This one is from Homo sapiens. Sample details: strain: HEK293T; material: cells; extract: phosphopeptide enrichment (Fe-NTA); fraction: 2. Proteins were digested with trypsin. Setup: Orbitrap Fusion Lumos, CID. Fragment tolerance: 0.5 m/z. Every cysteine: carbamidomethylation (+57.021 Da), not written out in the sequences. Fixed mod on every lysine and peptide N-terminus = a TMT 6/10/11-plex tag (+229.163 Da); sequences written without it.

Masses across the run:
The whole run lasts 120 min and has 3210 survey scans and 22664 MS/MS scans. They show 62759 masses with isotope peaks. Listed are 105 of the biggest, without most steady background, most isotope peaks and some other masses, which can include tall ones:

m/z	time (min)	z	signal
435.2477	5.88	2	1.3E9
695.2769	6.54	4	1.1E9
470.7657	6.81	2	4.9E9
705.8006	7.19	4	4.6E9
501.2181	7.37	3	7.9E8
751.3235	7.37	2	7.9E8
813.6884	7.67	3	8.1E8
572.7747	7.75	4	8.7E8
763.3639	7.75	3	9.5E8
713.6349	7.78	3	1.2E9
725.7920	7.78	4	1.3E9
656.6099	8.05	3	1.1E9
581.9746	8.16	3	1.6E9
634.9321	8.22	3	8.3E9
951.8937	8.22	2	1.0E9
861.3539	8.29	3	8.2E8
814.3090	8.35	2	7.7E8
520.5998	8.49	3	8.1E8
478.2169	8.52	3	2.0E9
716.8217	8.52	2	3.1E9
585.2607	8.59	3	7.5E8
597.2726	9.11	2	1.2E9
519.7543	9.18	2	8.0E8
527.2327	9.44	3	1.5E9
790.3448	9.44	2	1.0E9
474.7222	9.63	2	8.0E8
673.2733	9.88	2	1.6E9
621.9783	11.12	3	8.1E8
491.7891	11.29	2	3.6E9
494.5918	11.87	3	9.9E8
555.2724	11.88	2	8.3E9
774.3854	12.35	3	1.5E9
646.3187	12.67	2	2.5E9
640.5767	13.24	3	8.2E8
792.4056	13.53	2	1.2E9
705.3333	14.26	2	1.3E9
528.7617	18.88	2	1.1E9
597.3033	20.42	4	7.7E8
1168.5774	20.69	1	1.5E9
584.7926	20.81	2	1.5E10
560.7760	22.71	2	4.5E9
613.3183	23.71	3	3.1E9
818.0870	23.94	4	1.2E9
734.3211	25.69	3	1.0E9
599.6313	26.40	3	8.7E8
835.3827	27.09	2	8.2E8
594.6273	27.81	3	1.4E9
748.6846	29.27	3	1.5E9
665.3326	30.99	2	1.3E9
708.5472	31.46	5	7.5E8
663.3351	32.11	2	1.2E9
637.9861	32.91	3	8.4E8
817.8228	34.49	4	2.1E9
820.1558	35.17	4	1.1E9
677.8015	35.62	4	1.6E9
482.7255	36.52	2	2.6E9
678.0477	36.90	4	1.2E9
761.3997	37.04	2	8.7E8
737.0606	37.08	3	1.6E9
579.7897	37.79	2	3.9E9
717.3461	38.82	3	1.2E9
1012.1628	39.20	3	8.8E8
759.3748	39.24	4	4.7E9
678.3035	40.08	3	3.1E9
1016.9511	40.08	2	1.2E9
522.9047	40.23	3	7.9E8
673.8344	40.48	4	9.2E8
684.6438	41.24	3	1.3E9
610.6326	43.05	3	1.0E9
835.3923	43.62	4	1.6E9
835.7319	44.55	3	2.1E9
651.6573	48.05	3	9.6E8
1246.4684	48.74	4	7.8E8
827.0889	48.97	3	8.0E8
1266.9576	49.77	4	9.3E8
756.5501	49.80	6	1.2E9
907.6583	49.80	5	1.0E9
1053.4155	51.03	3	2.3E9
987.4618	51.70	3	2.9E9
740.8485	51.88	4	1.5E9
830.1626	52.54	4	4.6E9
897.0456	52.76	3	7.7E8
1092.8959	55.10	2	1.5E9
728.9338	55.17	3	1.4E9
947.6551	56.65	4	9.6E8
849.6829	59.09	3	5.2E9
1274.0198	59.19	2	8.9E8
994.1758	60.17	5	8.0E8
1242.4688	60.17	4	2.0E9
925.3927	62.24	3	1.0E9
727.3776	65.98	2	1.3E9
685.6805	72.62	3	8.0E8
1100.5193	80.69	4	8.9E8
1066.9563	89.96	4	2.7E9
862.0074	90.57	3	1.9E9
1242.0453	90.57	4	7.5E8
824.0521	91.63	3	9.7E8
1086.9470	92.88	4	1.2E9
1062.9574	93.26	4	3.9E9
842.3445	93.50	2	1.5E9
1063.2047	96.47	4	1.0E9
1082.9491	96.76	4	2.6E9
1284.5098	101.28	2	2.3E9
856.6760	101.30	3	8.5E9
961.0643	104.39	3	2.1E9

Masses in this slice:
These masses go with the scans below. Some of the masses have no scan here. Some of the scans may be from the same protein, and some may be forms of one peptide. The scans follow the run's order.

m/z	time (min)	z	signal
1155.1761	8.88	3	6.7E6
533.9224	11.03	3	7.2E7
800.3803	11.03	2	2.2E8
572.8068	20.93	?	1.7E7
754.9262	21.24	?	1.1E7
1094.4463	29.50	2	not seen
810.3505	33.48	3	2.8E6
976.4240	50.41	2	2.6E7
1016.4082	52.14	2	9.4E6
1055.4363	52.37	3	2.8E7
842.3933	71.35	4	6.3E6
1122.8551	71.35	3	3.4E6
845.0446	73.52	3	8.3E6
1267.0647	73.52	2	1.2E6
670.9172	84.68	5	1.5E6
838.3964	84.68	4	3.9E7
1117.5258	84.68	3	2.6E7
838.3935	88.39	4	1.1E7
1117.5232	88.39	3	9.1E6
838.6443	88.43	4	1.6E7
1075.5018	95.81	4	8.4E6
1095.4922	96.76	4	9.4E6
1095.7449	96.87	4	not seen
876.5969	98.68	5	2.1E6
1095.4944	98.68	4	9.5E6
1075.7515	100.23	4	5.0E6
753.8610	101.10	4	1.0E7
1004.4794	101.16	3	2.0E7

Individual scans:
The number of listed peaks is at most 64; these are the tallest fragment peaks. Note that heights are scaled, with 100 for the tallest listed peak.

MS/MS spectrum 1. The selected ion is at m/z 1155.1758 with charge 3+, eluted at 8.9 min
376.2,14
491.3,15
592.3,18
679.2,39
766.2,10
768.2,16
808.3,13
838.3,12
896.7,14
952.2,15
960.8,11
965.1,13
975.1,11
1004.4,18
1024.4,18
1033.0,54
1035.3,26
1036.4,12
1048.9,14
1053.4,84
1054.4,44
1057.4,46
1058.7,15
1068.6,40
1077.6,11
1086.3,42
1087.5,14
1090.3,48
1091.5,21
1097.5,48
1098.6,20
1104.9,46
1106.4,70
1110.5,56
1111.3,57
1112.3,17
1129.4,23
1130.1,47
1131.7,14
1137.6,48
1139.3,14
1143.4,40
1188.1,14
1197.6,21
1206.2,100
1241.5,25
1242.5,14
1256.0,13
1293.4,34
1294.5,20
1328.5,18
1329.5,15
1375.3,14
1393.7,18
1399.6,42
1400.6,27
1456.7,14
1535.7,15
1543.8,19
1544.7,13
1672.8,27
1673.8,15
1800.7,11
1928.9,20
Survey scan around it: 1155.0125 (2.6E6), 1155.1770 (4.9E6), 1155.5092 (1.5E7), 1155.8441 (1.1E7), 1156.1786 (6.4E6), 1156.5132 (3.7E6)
Interpreted peaks: 376.2 is y1 | 808.3 is y5 | 952.2 is y7 | 1293.4 is y10 | 768.2 is y12²⁺ | 960.8 is y15²⁺ | 1004.4 is y16²⁺ | 1033.0 is y17²⁺ | 1068.6 is y18²⁺ | 766.2 is b6 | 1053.4 is b9 | 1241.5 is b11 | 1399.6 is b13 | 1456.7 is b14 | 1543.8 is b15 | 1672.8 is b16 | 1800.7 is b17 | 1928.9 is b18 | 965.1 is b18²⁺ | 1086.3 is b20²⁺ | 1129.4 is b21²⁺ | 1106.4 is y20-H3PO4²⁺ | 1035.3 is b9-H2O | 491.3 is y2 or b3 | 592.3 is y3 or b4 | 679.2 is y4 or b5 | 1206.2 is y21²⁺ or y9 | 1328.5 is b12 or b25²⁺ | 1535.7 is y12 or b29-H2O²⁺ | 1036.4 is b9-H2O iso1 | 1054.4 is b9 iso1 | 1242.5 is b11 iso1 | 1294.5 is y10 iso1 | 1400.6 is b13 iso1 | 1673.8 is b16 iso1
Possible identities:
#1 SSSTSSSTVTSSAGSEQQNQSSS(+79.97)GSESTDK [0.50]
#2 SSSTSSSTVTSSAGSEQQNQSSSGS(+79.97)ESTDK [0.25]
#3 SSSTSSSTVTSSAGSEQQNQSS(+79.97)SGSESTDK [0.20]
The site of the modification is ambiguous.
From: RING1 and YY1-binding protein (RYBP, Q8N488)

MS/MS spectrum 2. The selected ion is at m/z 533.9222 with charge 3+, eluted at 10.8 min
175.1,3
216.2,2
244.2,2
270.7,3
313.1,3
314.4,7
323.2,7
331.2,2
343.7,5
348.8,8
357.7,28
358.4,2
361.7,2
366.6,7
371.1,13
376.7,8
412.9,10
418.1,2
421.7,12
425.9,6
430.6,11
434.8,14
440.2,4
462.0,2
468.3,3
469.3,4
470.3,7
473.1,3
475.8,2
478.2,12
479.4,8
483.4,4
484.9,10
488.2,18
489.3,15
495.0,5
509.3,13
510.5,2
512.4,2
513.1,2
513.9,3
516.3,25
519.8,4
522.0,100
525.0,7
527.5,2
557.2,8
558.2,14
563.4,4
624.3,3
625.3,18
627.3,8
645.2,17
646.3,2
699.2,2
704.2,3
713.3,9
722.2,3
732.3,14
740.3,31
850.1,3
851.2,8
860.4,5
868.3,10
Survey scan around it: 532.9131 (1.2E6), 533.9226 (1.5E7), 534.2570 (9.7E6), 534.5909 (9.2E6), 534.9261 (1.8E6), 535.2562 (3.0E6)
Interpreted peaks: 175.1 is y1 | 625.3 is y5 | 740.3 is y6 | 868.3 is y7 | 434.8 is y7²⁺ | 478.2 is y8²⁺ | 522.0 is y9²⁺ | 558.2 is b3 | 645.2 is b4 | 732.3 is b5 | 860.4 is b6 | 430.6 is b6²⁺ | 488.2 is b7²⁺ | 713.3 is b11²⁺ | 440.2 is y4-H3PO4 | 627.3 is b4-H2O | 421.7 is b6-H2O²⁺ | 371.1 is y3 or y6²⁺ | 646.3 is b4 iso1
Possible identities:
#1 LSQSSQDSS(+79.97)PVR [0.95]
#2 LSQSSQDS(+79.97)SPVR [0.05]
The site of the modification is ambiguous.
From: Histone acetyltransferase KAT7 (KAT7, O95251)

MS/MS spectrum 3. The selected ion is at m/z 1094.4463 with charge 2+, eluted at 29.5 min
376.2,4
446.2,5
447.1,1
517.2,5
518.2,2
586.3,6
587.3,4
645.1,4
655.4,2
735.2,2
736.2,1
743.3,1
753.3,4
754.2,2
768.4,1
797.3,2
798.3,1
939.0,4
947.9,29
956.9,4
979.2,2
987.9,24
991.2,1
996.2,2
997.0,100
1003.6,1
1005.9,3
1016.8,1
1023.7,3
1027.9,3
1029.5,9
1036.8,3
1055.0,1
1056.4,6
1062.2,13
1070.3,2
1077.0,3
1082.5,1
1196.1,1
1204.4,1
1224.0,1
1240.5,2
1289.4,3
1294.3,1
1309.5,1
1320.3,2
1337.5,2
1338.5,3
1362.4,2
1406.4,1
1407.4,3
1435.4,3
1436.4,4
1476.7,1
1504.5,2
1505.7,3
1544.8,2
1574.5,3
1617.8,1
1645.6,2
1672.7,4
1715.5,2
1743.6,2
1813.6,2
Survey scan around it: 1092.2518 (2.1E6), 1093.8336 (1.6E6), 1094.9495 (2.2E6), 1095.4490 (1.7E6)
Interpreted peaks: 376.2 is y1 | 753.3 is y4 | 1574.5 is y10 | 446.2 is b2 | 517.2 is b3 | 1062.2 is b7 | 1320.3 is b9 | 1435.4 is b10 | 655.4 is y4-H3PO4 | 1362.4 is y9-H3PO4 | 797.3 is b6-H3PO4 | 1337.5 is b10-H3PO4 | 1504.5 is b11-H3PO4 | 1407.4 is a10 | 447.1 is b2 iso1 | 518.2 is b3 iso1 | 754.2 is y4 iso1 | 798.3 is b6-H3PO4 iso1
Possible identities:
#1 SEAPNS(+79.97)S(+79.97)EEDS(+79.97)PIK [0.85]
#2 something else [0.15]
From: ZZ-type zinc finger-containing protein 3 (ZZZ3, Q8IYH5)

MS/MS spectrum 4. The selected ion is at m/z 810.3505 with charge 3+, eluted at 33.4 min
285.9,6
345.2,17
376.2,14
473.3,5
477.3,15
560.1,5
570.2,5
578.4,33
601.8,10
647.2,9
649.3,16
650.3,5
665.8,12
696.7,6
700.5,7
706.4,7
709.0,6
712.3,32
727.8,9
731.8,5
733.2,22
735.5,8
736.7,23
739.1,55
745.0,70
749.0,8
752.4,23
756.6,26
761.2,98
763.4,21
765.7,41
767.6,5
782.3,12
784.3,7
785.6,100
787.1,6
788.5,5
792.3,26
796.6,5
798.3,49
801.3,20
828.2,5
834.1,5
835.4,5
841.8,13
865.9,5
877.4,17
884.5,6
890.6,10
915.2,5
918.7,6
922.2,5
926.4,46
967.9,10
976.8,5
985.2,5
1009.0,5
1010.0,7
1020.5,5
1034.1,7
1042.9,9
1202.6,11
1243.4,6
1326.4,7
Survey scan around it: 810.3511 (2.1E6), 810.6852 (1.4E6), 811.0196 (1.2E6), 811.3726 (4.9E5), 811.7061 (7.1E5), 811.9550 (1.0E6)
Interpreted peaks: 376.2 is y1 | 477.3 is y2 | 578.4 is y3 | 649.3 is y4 | 763.4 is y5 | 1042.9 is y16²⁺ | 345.2 is b1 | 835.4 is b5 | 1020.5 is b7 | 890.6 is b13²⁺ | 926.4 is b14²⁺ | 976.8 is b15²⁺ | 1034.1 is y16-H2O²⁺ | 1202.6 is b9-H3PO4 | 601.8 is b9-H3PO4²⁺ | 665.8 is b10-H3PO4²⁺ | 841.8 is b13-H3PO4²⁺ | 877.4 is b14-H3PO4²⁺ | 967.9 is b15-H2O²⁺ | 798.3 is b11²⁺ or y12²⁺ | 650.3 is y4 iso1
Possible identities:
#1 DPPS(+79.97)EANS(+79.97)IQS(+79.97)ANATTK [0.85]
#2 something else [0.15]
From: RING1 and YY1-binding protein (RYBP, Q8N488)

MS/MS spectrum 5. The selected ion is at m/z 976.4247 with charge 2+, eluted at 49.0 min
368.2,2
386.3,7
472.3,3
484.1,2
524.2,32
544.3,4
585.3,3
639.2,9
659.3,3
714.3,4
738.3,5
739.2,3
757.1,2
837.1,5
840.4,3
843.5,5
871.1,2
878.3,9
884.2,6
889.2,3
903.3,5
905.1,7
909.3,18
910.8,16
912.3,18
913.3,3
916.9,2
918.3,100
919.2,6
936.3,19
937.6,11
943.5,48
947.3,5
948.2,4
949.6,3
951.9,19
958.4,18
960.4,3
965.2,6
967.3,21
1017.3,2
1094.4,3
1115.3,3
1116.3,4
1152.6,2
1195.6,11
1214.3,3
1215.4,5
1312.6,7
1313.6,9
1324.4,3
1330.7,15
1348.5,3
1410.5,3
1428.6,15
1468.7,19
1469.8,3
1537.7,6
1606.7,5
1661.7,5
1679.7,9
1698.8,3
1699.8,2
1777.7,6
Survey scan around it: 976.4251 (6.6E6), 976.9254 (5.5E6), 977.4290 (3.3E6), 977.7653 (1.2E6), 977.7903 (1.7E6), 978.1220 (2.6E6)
Interpreted peaks: 524.2 is y4 | 639.2 is y5 | 738.3 is y6 | 1094.4 is y9 | 1195.6 is y10 | 1468.7 is y13 | 484.1 is b2 | 757.1 is b5 | 1115.3 is b8 | 1313.6 is b10 | 1428.6 is b11 | 1777.7 is b14 | 1537.7 is y14-H3PO4 | 386.3 is b2-H3PO4 | 659.3 is b5-H3PO4 | 840.4 is b6-H2O | 889.2 is b7-H3PO4 | 1017.3 is b8-H3PO4 | 1330.7 is b11-H3PO4 | 1410.5 is b11-H2O | 1679.7 is b14-H3PO4 | 967.3 is parent-H2O²⁺ | 1469.8 is y13 iso1
Possible identities:
#1 SS(+79.97)GSETEQVVDFSDR [0.80]
#2 S(+79.97)SGSETEQVVDFSDR [0.10]
#3 SSGS(+79.97)ETEQVVDFSDR [0.05]
The site of the modification is ambiguous.
From: Histone acetyltransferase KAT7 (KAT7, O95251)

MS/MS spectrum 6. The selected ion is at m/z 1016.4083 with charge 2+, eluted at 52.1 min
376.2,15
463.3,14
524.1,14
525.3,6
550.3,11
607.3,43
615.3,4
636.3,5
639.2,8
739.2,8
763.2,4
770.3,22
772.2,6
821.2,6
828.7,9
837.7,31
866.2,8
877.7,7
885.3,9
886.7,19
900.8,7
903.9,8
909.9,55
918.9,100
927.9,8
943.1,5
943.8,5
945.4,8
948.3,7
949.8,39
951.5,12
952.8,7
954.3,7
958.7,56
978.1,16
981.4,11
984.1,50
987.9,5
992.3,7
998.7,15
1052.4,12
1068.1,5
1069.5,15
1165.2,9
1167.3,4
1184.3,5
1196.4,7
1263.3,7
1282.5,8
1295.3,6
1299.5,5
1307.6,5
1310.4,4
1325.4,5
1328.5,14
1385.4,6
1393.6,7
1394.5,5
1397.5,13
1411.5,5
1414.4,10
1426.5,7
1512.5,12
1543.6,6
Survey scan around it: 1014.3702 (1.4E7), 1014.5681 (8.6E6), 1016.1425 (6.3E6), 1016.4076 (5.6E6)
Interpreted peaks: 837.7 is y7
Possible identities:
#1 S(+79.97)S(+79.97)GSETEQVVDFSDR [0.50]
#2 S(+79.97)SGS(+79.97)ETEQVVDFSDR [0.15]
#3 SS(+79.97)GS(+79.97)ETEQVVDFSDR [0.10]
#4 S(+79.97)SGSET(+79.97)EQVVDFSDR [0.05]
#5 something else [0.20]
The site of the modification is ambiguous.
From: Histone acetyltransferase KAT7 (KAT7, O95251), if the peptide is right

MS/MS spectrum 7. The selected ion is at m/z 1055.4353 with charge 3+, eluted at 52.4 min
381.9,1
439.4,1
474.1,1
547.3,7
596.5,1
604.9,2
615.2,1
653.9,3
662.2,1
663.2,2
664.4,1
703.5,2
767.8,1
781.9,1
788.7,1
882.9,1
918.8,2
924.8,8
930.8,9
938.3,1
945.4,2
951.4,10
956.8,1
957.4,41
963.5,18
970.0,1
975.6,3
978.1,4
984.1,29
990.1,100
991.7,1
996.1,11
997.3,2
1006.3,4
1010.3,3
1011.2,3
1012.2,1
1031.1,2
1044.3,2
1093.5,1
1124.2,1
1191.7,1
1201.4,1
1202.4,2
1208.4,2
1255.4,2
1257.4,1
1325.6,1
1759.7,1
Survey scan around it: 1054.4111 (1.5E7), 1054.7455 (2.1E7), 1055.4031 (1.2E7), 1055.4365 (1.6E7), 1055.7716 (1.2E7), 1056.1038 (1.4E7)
Interpreted peaks: 996.1 is y14²⁺ | 1006.3 is b6 | 1759.7 is b12 | 1202.4 is b17²⁺ | 1093.5 is y7-H3PO4 | 547.3 is y7-H3PO4²⁺ | 1031.1 is y15-H3PO4²⁺
Possible identities:
#1 QTRS(+79.97)S(+79.97)GS(+79.97)ETEQVVDFS(+79.97)DRETK [0.45]
#2 QTRS(+79.97)S(+79.97)GS(+79.97)ETEQVVDFSDRET(+79.97)K [0.15]
#3 QT(+79.97)RS(+79.97)SGS(+79.97)ETEQVVDFS(+79.97)DRETK [0.10]
#4 QT(+79.97)RSS(+79.97)GS(+79.97)ETEQVVDFS(+79.97)DRETK [0.05]
#5 something else [0.25]
The site of the modification is ambiguous.
From: Histone acetyltransferase KAT7 (KAT7, O95251), if the peptide is right

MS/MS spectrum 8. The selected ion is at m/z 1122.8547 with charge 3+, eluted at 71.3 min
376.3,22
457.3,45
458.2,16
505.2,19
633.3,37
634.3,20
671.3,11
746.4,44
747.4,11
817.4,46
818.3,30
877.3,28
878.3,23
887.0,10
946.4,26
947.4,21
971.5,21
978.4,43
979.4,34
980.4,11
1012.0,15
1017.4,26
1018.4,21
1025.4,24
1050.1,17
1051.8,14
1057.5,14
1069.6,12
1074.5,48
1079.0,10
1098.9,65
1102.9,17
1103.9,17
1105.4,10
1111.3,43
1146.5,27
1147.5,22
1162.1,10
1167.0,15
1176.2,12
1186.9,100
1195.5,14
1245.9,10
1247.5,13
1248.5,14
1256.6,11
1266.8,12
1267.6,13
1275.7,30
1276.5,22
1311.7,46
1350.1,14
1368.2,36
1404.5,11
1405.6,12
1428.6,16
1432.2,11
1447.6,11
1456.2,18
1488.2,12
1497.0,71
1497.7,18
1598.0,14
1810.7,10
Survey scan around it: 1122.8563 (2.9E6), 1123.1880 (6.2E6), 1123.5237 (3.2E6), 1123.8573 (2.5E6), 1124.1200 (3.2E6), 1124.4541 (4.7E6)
Interpreted peaks: 376.3 is y1 | 505.2 is y2 | 633.3 is y3 | 746.4 is y4 | 817.4 is y5 | 946.4 is y6 | 1017.4 is y7 | 1247.5 is y9 | 1245.9 is y19²⁺ | 457.3 is b2 | 877.3 is b6 | 978.4 is b7 | 1404.5 is b11 | 1057.5 is b8-H2O | 1162.1 is b19-H3PO4²⁺ | 1111.3 is y16²⁺ or b17²⁺ | 1275.7 is b20²⁺ or b10 | 458.2 is b2 iso1 | 747.4 is y4 iso1 | 818.3 is y5 iso1 | 979.4 is b7 iso1 | 1018.4 is y7 iso1 | 1405.6 is b11 iso1
Possible identities:
#1 VQPPPETPAEEEM(+15.99)ET(+79.97)ETEAEALQEK [0.55]
#2 VQPPPET(+79.97)PAEEEM(+15.99)ETETEAEALQEK [0.30]
#3 VQPPPETPAEEEM(+15.99)ETET(+79.97)EAEALQEK [0.10]
The site of the modification is ambiguous.
From: Proline-, glutamic acid- and leucine-rich protein 1 (PELP1, Q8IZL8)

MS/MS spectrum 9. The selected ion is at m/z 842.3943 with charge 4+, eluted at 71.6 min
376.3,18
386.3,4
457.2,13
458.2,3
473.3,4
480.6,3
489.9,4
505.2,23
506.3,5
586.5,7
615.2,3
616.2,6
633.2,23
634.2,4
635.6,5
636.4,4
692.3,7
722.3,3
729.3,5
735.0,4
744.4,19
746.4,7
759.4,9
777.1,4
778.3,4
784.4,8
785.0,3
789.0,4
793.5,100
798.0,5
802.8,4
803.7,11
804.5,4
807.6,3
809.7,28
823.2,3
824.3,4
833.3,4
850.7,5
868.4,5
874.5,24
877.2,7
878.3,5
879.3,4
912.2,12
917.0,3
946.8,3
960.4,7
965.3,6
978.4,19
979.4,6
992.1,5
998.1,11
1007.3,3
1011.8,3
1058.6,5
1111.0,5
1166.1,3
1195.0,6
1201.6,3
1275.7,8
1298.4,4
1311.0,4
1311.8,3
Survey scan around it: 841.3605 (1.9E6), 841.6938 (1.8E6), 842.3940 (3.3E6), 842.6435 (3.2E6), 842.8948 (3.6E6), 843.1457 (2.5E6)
Interpreted peaks: 376.3 is y1 | 505.2 is y2 | 633.2 is y3 | 746.4 is y4 | 1195.0 is y18²⁺ | 457.2 is b2 | 978.4 is b7 | 1275.7 is b10 | 1311.0 is b21²⁺ | 868.4 is y13-H3PO4²⁺ | 946.8 is b15-H3PO4²⁺ | 458.2 is b2 iso1 | 506.3 is y2 iso1 | 634.2 is y3 iso1 | 979.4 is b7 iso1
Possible identities:
#1 VQPPPETPAEEEM(+15.99)ET(+79.97)ETEAEALQEK [0.45]
#2 VQPPPETPAEEEM(+15.99)ETET(+79.97)EAEALQEK [0.35]
#3 VQPPPET(+79.97)PAEEEM(+15.99)ETETEAEALQEK [0.05]
The site of the modification is ambiguous.
From: Proline-, glutamic acid- and leucine-rich protein 1 (PELP1, Q8IZL8)

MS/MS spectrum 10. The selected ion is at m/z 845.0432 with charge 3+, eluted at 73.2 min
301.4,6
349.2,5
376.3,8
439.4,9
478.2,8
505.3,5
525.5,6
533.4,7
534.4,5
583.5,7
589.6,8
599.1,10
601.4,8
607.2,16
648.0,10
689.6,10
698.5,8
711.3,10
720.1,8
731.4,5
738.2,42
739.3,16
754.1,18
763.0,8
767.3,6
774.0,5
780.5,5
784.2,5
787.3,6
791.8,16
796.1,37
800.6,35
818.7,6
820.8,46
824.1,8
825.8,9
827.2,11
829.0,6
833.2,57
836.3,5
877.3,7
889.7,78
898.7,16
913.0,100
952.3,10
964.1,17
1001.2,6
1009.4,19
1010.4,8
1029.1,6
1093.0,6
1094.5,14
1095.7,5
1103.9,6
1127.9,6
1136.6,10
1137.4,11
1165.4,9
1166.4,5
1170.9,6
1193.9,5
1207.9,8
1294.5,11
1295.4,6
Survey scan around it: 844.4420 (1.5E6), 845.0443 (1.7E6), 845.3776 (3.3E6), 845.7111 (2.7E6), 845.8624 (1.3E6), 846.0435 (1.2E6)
Interpreted peaks: 349.2 is y3 | 478.2 is y4 | 607.2 is y5 | 738.2 is y6 | 1009.4 is y9 | 533.4 is b3 | 731.4 is b5 | 1094.5 is b8 | 1165.4 is b9 | 1294.5 is b10 | 648.0 is b10²⁺ | 698.5 is b11²⁺ | 763.0 is b12²⁺ | 791.8 is b13²⁺ | 898.7 is b15²⁺ | 964.1 is b16²⁺ | 1093.0 is b18²⁺ | 1136.6 is b19²⁺ | 711.3 is y13-H2O²⁺ | 599.1 is b10-H3PO4²⁺ | 889.7 is b15-H2O²⁺ | 1170.9 is b20-H2O²⁺ | 1137.4 is a9 | 720.1 is y13²⁺ or y6-H2O | 833.2 is b14-H2O²⁺ or y7-H2O | 952.3 is y8 or y17²⁺ | 739.3 is y6 iso1 | 1010.4 is y9 iso1 | 1166.4 is b9 iso1 | 1295.4 is b10 iso1
Possible identities:
#1 ESSPTS(+79.97)PVAETEGTIMEESSR [0.80]
#2 ESS(+79.97)PTSPVAETEGTIMEESSR [0.10]
The site of the modification is ambiguous.
From: E3 ubiquitin-protein ligase UBR2 (UBR2, Q8IWV8)

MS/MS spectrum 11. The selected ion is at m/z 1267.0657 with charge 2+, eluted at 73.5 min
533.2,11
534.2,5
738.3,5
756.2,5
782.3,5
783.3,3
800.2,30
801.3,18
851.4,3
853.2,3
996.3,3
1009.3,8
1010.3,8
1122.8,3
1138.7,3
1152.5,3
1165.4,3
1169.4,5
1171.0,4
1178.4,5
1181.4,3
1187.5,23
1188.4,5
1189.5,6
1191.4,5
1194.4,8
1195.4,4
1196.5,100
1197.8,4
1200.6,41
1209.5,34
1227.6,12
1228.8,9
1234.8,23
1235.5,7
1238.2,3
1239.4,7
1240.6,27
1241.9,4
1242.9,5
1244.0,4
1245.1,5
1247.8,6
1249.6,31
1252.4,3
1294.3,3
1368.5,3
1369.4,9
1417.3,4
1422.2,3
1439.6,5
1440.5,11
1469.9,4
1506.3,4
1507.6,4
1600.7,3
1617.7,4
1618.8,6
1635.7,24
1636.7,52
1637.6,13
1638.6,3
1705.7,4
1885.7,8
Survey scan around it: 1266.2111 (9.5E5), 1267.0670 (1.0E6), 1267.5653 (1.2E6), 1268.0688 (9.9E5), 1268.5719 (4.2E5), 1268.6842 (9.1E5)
Interpreted peaks: 738.3 is y6 | 851.4 is y7 | 1009.3 is y9 | 1239.4 is y11 | 1368.5 is y12 | 1439.6 is y13 | 1635.7 is y15 | 533.2 is b3 | 1165.4 is b9 | 1294.3 is b10 | 1617.7 is y15-H2O | 1618.8 is y15-NH3 | 1885.7 is y17-H2O | 800.2 is b6-H3PO4 | 996.3 is b8-H3PO4 | 1196.5 is b10-H3PO4 | 534.2 is b3 iso1 | 801.3 is b6-H3PO4 iso1
Possible identities:
#1 ESSPTS(+79.97)PVAETEGTIMEESSR [0.75]
#2 ESS(+79.97)PTSPVAETEGTIMEESSR [0.10]
#3 ESSPT(+79.97)SPVAETEGTIMEESSR [0.10]
The site of the modification is ambiguous.
From: E3 ubiquitin-protein ligase UBR2 (UBR2, Q8IWV8)

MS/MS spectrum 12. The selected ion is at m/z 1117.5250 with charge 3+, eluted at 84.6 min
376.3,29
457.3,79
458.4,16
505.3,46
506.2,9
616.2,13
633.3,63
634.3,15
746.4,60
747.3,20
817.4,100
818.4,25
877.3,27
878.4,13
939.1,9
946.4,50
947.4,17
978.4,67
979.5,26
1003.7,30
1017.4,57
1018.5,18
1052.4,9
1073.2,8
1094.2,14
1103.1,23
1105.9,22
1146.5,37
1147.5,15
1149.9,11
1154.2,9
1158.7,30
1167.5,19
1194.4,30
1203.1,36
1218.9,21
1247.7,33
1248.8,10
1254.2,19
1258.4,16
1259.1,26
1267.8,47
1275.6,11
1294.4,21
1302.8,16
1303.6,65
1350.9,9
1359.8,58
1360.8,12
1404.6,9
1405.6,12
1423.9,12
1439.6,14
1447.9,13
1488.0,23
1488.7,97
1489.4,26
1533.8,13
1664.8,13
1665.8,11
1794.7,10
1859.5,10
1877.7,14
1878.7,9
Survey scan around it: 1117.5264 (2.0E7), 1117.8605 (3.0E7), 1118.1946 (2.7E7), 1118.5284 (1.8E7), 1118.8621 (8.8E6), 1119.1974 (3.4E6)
Interpreted peaks: 376.3 is y1 | 505.3 is y2 | 633.3 is y3 | 746.4 is y4 | 817.4 is y5 | 946.4 is y6 | 1017.4 is y7 | 1247.7 is y9 | 1447.9 is y23²⁺ | 457.3 is b2 | 877.3 is b6 | 978.4 is b7 | 1275.6 is b10 | 1404.6 is b11 | 1664.8 is b13 | 1052.4 is b16²⁺ | 1167.5 is b18²⁺ | 1203.1 is b19²⁺ | 1267.8 is b20²⁺ | 1303.6 is b21²⁺ | 1359.8 is b22²⁺ | 1423.9 is b23²⁺ | 1488.0 is b24²⁺ | 616.2 is y3-NH3 | 939.1 is b15-H3PO4²⁺ | 1003.7 is b16-H3PO4²⁺ | 1158.7 is b18-H2O²⁺ | 1154.2 is b19-H3PO4²⁺ | 1218.9 is b20-H3PO4²⁺ | 1258.4 is b20-H2O²⁺ | 1254.2 is b21-H3PO4²⁺ | 1103.1 is y16²⁺ or b17²⁺ | 1146.5 is y8 or b9 | 1439.6 is b24-H3PO4²⁺ or y23-NH3²⁺ | 458.4 is b2 iso1 | 506.2 is y2 iso1 | 747.3 is y4 iso1 | 818.4 is y5 iso1 | 878.4 is b6 iso1 | 947.4 is y6 iso1 | 979.5 is b7 iso1 | 1018.5 is y7 iso1 | 1248.8 is y9 iso1 | 1665.8 is b13 iso1
Possible identities:
#1 VQPPPETPAEEEMET(+79.97)ETEAEALQEK [0.95]
From: Proline-, glutamic acid- and leucine-rich protein 1 (PELP1, Q8IZL8)

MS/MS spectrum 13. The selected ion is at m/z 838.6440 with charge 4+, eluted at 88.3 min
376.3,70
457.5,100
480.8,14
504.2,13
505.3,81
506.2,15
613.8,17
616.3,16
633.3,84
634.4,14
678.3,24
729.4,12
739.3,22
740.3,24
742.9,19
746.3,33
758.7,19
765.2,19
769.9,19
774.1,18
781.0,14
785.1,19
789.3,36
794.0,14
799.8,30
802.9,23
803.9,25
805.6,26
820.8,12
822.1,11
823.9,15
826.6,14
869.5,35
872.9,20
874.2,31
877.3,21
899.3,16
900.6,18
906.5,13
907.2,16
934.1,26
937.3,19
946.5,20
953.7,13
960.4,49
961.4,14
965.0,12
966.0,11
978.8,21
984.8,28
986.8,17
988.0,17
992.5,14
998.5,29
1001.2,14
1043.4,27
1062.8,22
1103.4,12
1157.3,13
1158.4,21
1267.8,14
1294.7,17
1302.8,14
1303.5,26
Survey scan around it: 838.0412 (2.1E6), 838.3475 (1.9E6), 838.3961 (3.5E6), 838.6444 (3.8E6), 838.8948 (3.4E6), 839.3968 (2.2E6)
Interpreted peaks: 376.3 is y1 | 505.3 is y2 | 633.3 is y3 | 746.3 is y4 | 946.5 is y6 | 803.9 is y12²⁺ | 869.5 is y13²⁺ | 934.1 is y14²⁺ | 998.5 is y15²⁺ | 1062.8 is y16²⁺ | 457.5 is b2 | 877.3 is b6 | 872.9 is b13²⁺ | 937.3 is b14²⁺ | 988.0 is b15²⁺ | 1267.8 is b20²⁺ | 616.3 is y3-NH3 | 729.4 is y4-NH3 | 960.4 is b7-H3PO4 | 823.9 is b13-H3PO4²⁺ | 506.2 is y2 iso1 | 634.4 is y3 iso1 | 961.4 is b7-H3PO4 iso1
Possible identities:
#1 VQPPPET(+79.97)PAEEEMETETEAEALQEK isolated at M+1 [0.99]
From: Proline-, glutamic acid- and leucine-rich protein 1 (PELP1, Q8IZL8)

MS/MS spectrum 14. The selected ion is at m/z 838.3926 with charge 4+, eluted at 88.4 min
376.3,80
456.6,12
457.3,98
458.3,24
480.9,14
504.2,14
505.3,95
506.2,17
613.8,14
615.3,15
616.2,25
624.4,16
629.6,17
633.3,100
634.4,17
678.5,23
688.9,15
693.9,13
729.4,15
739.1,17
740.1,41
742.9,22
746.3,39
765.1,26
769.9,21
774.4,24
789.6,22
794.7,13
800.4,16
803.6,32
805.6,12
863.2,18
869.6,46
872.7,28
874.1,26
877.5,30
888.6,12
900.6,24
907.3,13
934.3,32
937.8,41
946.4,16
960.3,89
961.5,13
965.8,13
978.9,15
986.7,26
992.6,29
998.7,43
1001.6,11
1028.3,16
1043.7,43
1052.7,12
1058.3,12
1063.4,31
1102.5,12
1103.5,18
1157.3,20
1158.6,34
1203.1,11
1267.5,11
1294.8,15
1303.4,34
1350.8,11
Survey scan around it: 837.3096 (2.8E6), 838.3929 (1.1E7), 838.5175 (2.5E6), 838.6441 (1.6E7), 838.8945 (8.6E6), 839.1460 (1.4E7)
The same neutral mass as scan 12, at another charge, but 4 min later. A modification may sit on another residue here, which would move the fragments between the two sites. The peaks in common include that scan's b16²⁺, b19²⁺, b20²⁺, b21²⁺, y1, y2, y3 and y4.
Interpreted peaks: 376.3 is y1 | 505.3 is y2 | 633.3 is y3 | 746.3 is y4 | 624.4 is y9²⁺ | 688.9 is y10²⁺ | 803.6 is y12²⁺ | 869.6 is y13²⁺ | 934.3 is y14²⁺ | 998.7 is y15²⁺ | 1063.4 is y16²⁺ | 457.3 is b2 | 877.5 is b6 | 937.8 is b14²⁺ | 1052.7 is b16²⁺ | 1203.1 is b19²⁺ | 1267.5 is b20²⁺ | 1303.4 is b21²⁺ | 729.4 is y4-NH3 | 888.6 is b14-H3PO4²⁺ | 978.9 is b15-H2O²⁺ | 1158.6 is b18-H2O²⁺ | 1350.8 is y21²⁺ or b22-H2O²⁺ | 458.3 is b2 iso1 | 506.2 is y2 iso1
Possible identities:
#1 VQPPPET(+79.97)PAEEEMETETEAEALQEK [0.99]
From: Proline-, glutamic acid- and leucine-rich protein 1 (PELP1, Q8IZL8)

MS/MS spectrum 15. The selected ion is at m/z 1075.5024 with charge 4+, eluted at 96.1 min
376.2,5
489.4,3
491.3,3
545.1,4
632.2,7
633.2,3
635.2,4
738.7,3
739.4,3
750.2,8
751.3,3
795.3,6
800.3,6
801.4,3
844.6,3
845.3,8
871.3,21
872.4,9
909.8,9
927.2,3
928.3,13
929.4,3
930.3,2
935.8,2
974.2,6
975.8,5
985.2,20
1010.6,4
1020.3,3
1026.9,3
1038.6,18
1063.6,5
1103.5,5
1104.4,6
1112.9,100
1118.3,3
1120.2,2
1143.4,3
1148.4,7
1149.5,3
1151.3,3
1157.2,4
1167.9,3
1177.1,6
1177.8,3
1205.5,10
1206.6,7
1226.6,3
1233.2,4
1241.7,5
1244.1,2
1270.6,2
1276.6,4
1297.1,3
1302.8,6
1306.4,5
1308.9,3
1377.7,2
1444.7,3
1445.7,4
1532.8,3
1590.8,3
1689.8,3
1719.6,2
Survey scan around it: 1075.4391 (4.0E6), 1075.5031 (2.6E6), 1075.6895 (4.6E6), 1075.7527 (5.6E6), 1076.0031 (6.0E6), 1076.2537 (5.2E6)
Interpreted peaks: 376.2 is y1 | 491.3 is y2 | 635.2 is y4 | 750.2 is y5 | 985.2 is y15²⁺ | 1020.3 is y16²⁺ | 1112.9 is y18²⁺ | 1177.1 is y19²⁺ | 545.1 is b3 | 632.2 is b4 | 800.3 is b6 | 871.3 is b7 | 928.3 is b8 | 909.8 is b16²⁺ | 1038.6 is b18²⁺ | 1104.4 is b10-H2O | 1205.5 is b22-H2O²⁺ | 633.2 is b4 iso1 | 751.3 is y5 iso1 | 801.4 is b6 iso1 | 872.4 is b7 iso1 | 929.4 is b8 iso1
Possible identities:
#1 EGESPAAGPPPQELVEEEPSAPPTLLEEET(+79.97)EDGSDK [0.40]
#2 EGESPAAGPPPQELVEEEPSAPPT(+79.97)LLEEETEDGSDK [0.30]
#3 EGESPAAGPPPQELVEEEPS(+79.97)APPTLLEEETEDGSDK [0.20]
#4 something else [0.10]
The site of the modification is ambiguous.
From: Proline-, glutamic acid- and leucine-rich protein 1 (PELP1, Q8IZL8)

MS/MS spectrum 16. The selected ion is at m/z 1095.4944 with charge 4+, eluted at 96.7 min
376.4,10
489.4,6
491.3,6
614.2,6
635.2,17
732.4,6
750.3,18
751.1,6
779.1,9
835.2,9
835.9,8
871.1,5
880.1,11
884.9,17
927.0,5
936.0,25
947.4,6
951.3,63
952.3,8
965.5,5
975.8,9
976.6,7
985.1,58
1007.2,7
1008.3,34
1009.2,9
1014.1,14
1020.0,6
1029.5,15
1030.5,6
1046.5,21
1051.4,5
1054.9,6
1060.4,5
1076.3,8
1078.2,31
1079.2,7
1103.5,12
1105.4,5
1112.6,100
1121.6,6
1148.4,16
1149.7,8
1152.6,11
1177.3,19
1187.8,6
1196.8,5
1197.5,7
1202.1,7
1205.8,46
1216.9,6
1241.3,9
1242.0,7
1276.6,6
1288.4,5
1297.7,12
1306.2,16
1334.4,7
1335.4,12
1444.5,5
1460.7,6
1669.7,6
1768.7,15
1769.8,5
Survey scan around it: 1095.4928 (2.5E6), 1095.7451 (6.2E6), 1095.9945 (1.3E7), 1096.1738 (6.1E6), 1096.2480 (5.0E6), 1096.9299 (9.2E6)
Interpreted peaks: 491.3 is y2 | 635.2 is y4 | 750.3 is y5 | 1060.4 is y7 | 985.1 is y15²⁺ | 1112.6 is y18²⁺ | 1177.3 is y19²⁺ | 1241.3 is y20²⁺ | 1306.2 is y21²⁺ | 951.3 is b7 | 1008.3 is b8 | 1105.4 is b9 | 1669.7 is b14 | 1768.7 is b15 | 884.9 is b15²⁺ | 1014.1 is b17²⁺ | 936.0 is y15-H3PO4²⁺ | 1103.5 is y18-H2O²⁺ | 614.2 is b4-H3PO4 | 1029.5 is b18-H3PO4²⁺ | 1121.6 is b20-H3PO4²⁺ | 1078.2 is b18²⁺ or b19-H3PO4²⁺ | 1205.8 is b21²⁺ or b22-H3PO4²⁺ | 751.1 is y5 iso1 | 952.3 is b7 iso1 | 1009.2 is b8 iso1 | 1769.8 is b15 iso1
Possible identities:
#1 EGES(+79.97)PAAGPPPQELVEEEPSAPPTLLEEET(+79.97)EDGSDK [0.85]
#2 EGES(+79.97)PAAGPPPQELVEEEPSAPPT(+79.97)LLEEETEDGSDK [0.10]
The site of the modification is ambiguous.
From: Proline-, glutamic acid- and leucine-rich protein 1 (PELP1, Q8IZL8)

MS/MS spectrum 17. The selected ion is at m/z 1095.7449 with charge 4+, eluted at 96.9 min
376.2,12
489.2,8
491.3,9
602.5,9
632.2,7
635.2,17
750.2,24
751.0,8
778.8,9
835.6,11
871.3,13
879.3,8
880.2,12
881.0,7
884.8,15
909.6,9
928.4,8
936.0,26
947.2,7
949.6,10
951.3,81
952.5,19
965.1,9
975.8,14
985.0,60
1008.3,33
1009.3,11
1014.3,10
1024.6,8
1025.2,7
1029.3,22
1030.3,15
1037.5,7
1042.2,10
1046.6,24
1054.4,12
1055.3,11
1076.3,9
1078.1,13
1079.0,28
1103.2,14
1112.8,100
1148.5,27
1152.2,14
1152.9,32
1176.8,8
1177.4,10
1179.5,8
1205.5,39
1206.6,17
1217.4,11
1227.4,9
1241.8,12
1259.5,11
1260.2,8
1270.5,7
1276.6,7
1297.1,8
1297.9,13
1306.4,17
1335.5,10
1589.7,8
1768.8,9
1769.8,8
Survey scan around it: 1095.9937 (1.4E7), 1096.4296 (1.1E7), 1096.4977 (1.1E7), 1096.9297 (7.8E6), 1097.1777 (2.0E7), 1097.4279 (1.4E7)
Interpreted peaks: 376.2 is y1 | 491.3 is y2 | 635.2 is y4 | 750.2 is y5 | 879.3 is y6 | 985.0 is y15²⁺ | 1112.8 is y18²⁺ | 1177.4 is y19²⁺ | 1241.8 is y20²⁺ | 1589.7 is y26²⁺ | 880.2 is b6 | 951.3 is b7 | 1008.3 is b8 | 1768.8 is b15 | 1079.0 is b18²⁺ | 1042.2 is y7-H2O | 1297.1 is y21-H2O²⁺ | 1029.3 is b18-H3PO4²⁺ | 1078.1 is b19-H3PO4²⁺ | 1205.5 is b22-H3PO4²⁺ | 1306.4 is y21²⁺ or y22-H3PO4²⁺ | 751.0 is y5 iso1 | 1009.3 is b8 iso1 | 1769.8 is b15 iso1
Possible identities:
#1 EGES(+79.97)PAAGPPPQELVEEEPSAPPTLLEEET(+79.97)EDGSDK isolated at M+1 [0.60]
#2 EGES(+79.97)PAAGPPPQELVEEEPSAPPT(+79.97)LLEEETEDGSDK isolated at M+1 [0.20]
#3 something else [0.20]
The site of the modification is ambiguous.
From: Proline-, glutamic acid- and leucine-rich protein 1 (PELP1, Q8IZL8), if the peptide is right

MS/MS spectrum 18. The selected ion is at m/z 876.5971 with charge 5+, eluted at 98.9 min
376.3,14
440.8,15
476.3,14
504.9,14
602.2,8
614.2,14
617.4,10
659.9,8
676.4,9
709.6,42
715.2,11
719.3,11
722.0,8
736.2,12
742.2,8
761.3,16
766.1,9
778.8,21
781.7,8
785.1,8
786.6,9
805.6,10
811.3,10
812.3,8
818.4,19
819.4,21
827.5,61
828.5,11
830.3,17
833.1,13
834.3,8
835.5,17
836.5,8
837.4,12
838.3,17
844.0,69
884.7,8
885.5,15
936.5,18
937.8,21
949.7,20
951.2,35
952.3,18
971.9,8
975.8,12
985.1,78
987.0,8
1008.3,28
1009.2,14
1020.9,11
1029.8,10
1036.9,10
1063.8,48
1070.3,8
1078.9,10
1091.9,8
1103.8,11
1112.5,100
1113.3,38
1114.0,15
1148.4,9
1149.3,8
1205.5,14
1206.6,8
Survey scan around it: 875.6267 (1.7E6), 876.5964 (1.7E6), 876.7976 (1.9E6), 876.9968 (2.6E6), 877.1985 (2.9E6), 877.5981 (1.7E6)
The same neutral mass as scan 16, at another charge, but 2 min later. A modification may sit on another residue here, which would move the fragments between the two sites. The peaks in common include that scan's b7, b8, y15²⁺ and y18²⁺.
Interpreted peaks: 376.3 is y1 | 715.2 is y4 | 830.3 is y5 | 659.9 is y9²⁺ | 837.4 is y12²⁺ | 985.1 is y15²⁺ | 1112.5 is y18²⁺ | 951.2 is b7 | 1008.3 is b8 | 617.4 is y4-H3PO4 | 614.2 is b4-H3PO4 | 1205.5 is b22-H3PO4²⁺ | 1063.8 is y17²⁺ or y18-H3PO4²⁺ | 952.3 is b7 iso1 | 1009.2 is b8 iso1
Possible identities:
#1 EGES(+79.97)PAAGPPPQELVEEEPSAPPTLLEEETEDGS(+79.97)DK [0.90]
From: Proline-, glutamic acid- and leucine-rich protein 1 (PELP1, Q8IZL8)

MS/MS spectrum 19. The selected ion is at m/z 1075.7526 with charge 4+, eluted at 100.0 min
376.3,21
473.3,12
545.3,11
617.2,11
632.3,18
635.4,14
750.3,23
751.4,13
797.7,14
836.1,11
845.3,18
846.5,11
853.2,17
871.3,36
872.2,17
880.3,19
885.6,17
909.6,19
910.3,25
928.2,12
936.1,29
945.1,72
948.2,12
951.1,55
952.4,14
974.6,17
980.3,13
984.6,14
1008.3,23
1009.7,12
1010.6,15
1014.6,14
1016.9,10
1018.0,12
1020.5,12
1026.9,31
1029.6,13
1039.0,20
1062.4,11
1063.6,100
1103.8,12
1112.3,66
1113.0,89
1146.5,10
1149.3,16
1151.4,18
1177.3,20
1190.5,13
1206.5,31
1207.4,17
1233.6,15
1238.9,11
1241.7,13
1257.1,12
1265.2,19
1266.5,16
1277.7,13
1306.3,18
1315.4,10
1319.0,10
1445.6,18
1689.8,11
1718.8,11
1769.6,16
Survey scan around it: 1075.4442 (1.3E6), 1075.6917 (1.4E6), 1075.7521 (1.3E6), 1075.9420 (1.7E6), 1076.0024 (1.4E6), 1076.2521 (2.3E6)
Interpreted peaks: 376.3 is y1 | 635.4 is y4 | 750.3 is y5 | 980.3 is y7 | 945.1 is y15²⁺ | 1112.3 is y18²⁺ | 1177.3 is y19²⁺ | 1241.7 is y20²⁺ | 1306.3 is y21²⁺ | 545.3 is b3 | 632.3 is b4 | 871.3 is b7 | 928.2 is b8 | 1206.5 is b21²⁺ | 473.3 is y2-H2O | 1063.6 is y18-H3PO4²⁺ | 1257.1 is y21-H3PO4²⁺ | 910.3 is b8-H2O | 1029.6 is b18-H2O²⁺ | 751.4 is y5 iso1 | 872.2 is b7 iso1
Possible identities:
#1 EGESPAAGPPPQELVEEEPS(+79.97)APPTLLEEETEDGSDK isolated at M+1 [0.30]
#2 EGESPAAGPPPQELVEEEPSAPPT(+79.97)LLEEETEDGSDK isolated at M+1 [0.25]
#3 EGES(+79.97)PAAGPPPQELVEEEPSAPPTLLEEETEDGSDK isolated at M+1 [0.15]
#4 EGESPAAGPPPQ(+0.98)ELVEEEPSAPPT(+79.97)LLEEETEDGSDK [0.10]
#5 something else [0.20]
From: Proline-, glutamic acid- and leucine-rich protein 1 (PELP1, Q8IZL8)

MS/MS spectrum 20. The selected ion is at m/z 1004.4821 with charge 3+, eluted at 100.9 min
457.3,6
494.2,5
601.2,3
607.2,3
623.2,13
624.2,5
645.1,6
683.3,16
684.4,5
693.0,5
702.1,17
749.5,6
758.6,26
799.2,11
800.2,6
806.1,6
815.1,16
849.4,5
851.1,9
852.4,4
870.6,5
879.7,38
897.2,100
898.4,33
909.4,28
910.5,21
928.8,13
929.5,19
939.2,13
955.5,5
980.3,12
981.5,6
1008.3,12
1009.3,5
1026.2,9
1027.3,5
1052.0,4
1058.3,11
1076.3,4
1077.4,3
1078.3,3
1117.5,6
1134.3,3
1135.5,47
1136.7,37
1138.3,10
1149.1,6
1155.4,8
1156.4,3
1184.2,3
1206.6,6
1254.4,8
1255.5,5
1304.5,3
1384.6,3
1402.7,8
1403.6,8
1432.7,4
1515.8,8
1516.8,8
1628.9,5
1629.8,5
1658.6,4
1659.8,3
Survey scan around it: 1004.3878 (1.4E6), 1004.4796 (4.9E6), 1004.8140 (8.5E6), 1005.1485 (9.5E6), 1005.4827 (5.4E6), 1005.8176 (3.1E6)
Interpreted peaks: 897.2 is y7 | 1026.2 is y8 | 1155.4 is y9 | 1254.4 is y10 | 939.2 is y16²⁺ | 1052.0 is y18²⁺ | 457.3 is b2 | 683.3 is b4 | 909.4 is b6 | 1135.5 is b8 | 1402.7 is b11 | 1515.8 is b12 | 758.6 is b12²⁺ | 1628.9 is b13 | 815.1 is b13²⁺ | 879.7 is b14²⁺ | 928.8 is b15²⁺ | 1058.3 is b17²⁺ | 645.1 is y5-H3PO4 | 702.1 is y6-H3PO4 | 799.2 is y7-H3PO4 | 1008.3 is y8-H2O | 1138.3 is y9-NH3 | 1117.5 is b8-H2O | 1384.6 is b11-H2O | 749.5 is b12-H2O²⁺ | 684.4 is b4 iso1 | 910.5 is b6 iso1 | 1027.3 is y8 iso1 | 1255.5 is y10 iso1 | 1403.6 is b11 iso1 | 1516.8 is b12 iso1 | 1629.8 is b13 iso1
Possible identities:
#1 VQPEPEPEPGLLLEVEEPGT(+79.97)EEER [0.99]
From: Proline-, glutamic acid- and leucine-rich protein 1 (PELP1, Q8IZL8)

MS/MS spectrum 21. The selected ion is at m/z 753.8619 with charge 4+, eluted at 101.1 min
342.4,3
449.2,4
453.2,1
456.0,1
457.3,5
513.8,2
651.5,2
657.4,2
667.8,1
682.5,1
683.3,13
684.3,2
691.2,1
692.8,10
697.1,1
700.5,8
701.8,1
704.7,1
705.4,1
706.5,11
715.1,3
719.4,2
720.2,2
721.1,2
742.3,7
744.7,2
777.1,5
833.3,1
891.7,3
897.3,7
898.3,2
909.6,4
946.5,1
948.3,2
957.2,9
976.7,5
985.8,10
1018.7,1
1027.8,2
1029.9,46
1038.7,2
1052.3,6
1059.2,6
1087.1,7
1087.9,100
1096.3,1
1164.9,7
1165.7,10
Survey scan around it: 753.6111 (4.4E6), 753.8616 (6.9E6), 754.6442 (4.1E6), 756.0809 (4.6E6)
Interpreted peaks: 897.3 is y7 | 449.2 is y7²⁺ | 1052.3 is y18²⁺ | 457.3 is b2 | 683.3 is b4 | 909.6 is b6 | 684.3 is b4 iso1 | 898.3 is y7 iso1
Possible identities:
#1 VQPEPEPEPGLLLEVEEPGT(+79.97)EEER isolated at M+1 [0.85]
#2 something else [0.15]
From: Proline-, glutamic acid- and leucine-rich protein 1 (PELP1, Q8IZL8)

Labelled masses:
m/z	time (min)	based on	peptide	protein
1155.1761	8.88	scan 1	SSSTSSSTVTSSAGSEQQNQSSS(+79.97)GSESTDK (site uncertain)	RYBP
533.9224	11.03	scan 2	LSQSSQDSS(+79.97)PVR (site uncertain)	KAT7
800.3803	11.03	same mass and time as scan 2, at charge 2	LSQSSQDSS(+79.97)PVR (site uncertain)	KAT7
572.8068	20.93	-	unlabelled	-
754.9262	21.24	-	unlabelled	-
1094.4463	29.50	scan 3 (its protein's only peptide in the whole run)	SEAPNS(+79.97)S(+79.97)EEDS(+79.97)PIK	ZZZ3 (rests on one peptide)
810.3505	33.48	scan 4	DPPS(+79.97)EANS(+79.97)IQS(+79.97)ANATTK	RYBP
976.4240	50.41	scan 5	SS(+79.97)GSETEQVVDFSDR (site uncertain)	KAT7
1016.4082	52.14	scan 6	S(+79.97)S(+79.97)GSETEQVVDFSDR (uncertain)	KAT7, if the peptide is right
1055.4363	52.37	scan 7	QTRS(+79.97)S(+79.97)GS(+79.97)ETEQVVDFS(+79.97)DRETK (only a guess)	KAT7, if the peptide is right
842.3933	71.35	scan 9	VQPPPETPAEEEM(+15.99)ET(+79.97)ETEAEALQEK (site uncertain)	PELP1
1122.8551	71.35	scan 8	VQPPPETPAEEEM(+15.99)ET(+79.97)ETEAEALQEK (site uncertain)	PELP1
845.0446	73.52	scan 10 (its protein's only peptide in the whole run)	ESSPTS(+79.97)PVAETEGTIMEESSR (site uncertain)	UBR2 (rests on one peptide)
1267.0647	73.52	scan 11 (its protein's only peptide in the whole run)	ESSPTS(+79.97)PVAETEGTIMEESSR (site uncertain)	UBR2 (rests on one peptide)
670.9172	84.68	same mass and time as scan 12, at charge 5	VQPPPETPAEEEMET(+79.97)ETEAEALQEK	PELP1
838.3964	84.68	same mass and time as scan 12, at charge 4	VQPPPETPAEEEMET(+79.97)ETEAEALQEK	PELP1
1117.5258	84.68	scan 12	VQPPPETPAEEEMET(+79.97)ETEAEALQEK	PELP1
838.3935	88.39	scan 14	VQPPPET(+79.97)PAEEEMETETEAEALQEK	PELP1
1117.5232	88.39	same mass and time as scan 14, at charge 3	VQPPPET(+79.97)PAEEEMETETEAEALQEK	PELP1
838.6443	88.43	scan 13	VQPPPET(+79.97)PAEEEMETETEAEALQEK isolated at M+1	PELP1
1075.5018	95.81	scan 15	EGESPAAGPPPQELVEEEPSAPPTLLEEET(+79.97)EDGSDK (site uncertain)	PELP1
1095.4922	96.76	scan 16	EGES(+79.97)PAAGPPPQELVEEEPSAPPTLLEEET(+79.97)EDGSDK (site uncertain)	PELP1
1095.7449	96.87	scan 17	EGES(+79.97)PAAGPPPQELVEEEPSAPPTLLEEET(+79.97)EDGSDK isolated at M+1 (uncertain)	PELP1, if the peptide is right
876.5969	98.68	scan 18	EGES(+79.97)PAAGPPPQELVEEEPSAPPTLLEEETEDGS(+79.97)DK	PELP1
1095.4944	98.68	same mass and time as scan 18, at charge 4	EGES(+79.97)PAAGPPPQELVEEEPSAPPTLLEEETEDGS(+79.97)DK	PELP1
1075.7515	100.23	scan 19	EGESPAAGPPPQELVEEEPS(+79.97)APPTLLEEETEDGSDK isolated at M+1 (modification uncertain)	PELP1
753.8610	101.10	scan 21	VQPEPEPEPGLLLEVEEPGT(+79.97)EEER isolated at M+1	PELP1
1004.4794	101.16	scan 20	VQPEPEPEPGLLLEVEEPGT(+79.97)EEER	PELP1

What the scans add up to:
- Scans 1 and 4: 2 peptides of RING1 and YY1-binding protein (RYBP, Q8N488). These scans cover residues 120-136 and 179-208 of its 228 residues.
- Scans 2 and 5: 2 peptides of Histone acetyltransferase KAT7 (KAT7, O95251). These scans cover residues 49-60 and 99-113 of its 611 residues. Scans 6 and 7 may belong here too.
- Scans 8, 9, 12, 13, 14, 15, 16, 18, 19, 20 and 21: 3 peptides of Proline-, glutamic acid- and leucine-rich protein 1 (PELP1, Q8IZL8). These scans cover residues 995-1018 and 1040-1100 of its 1130 residues. Scan 17 may belong here too.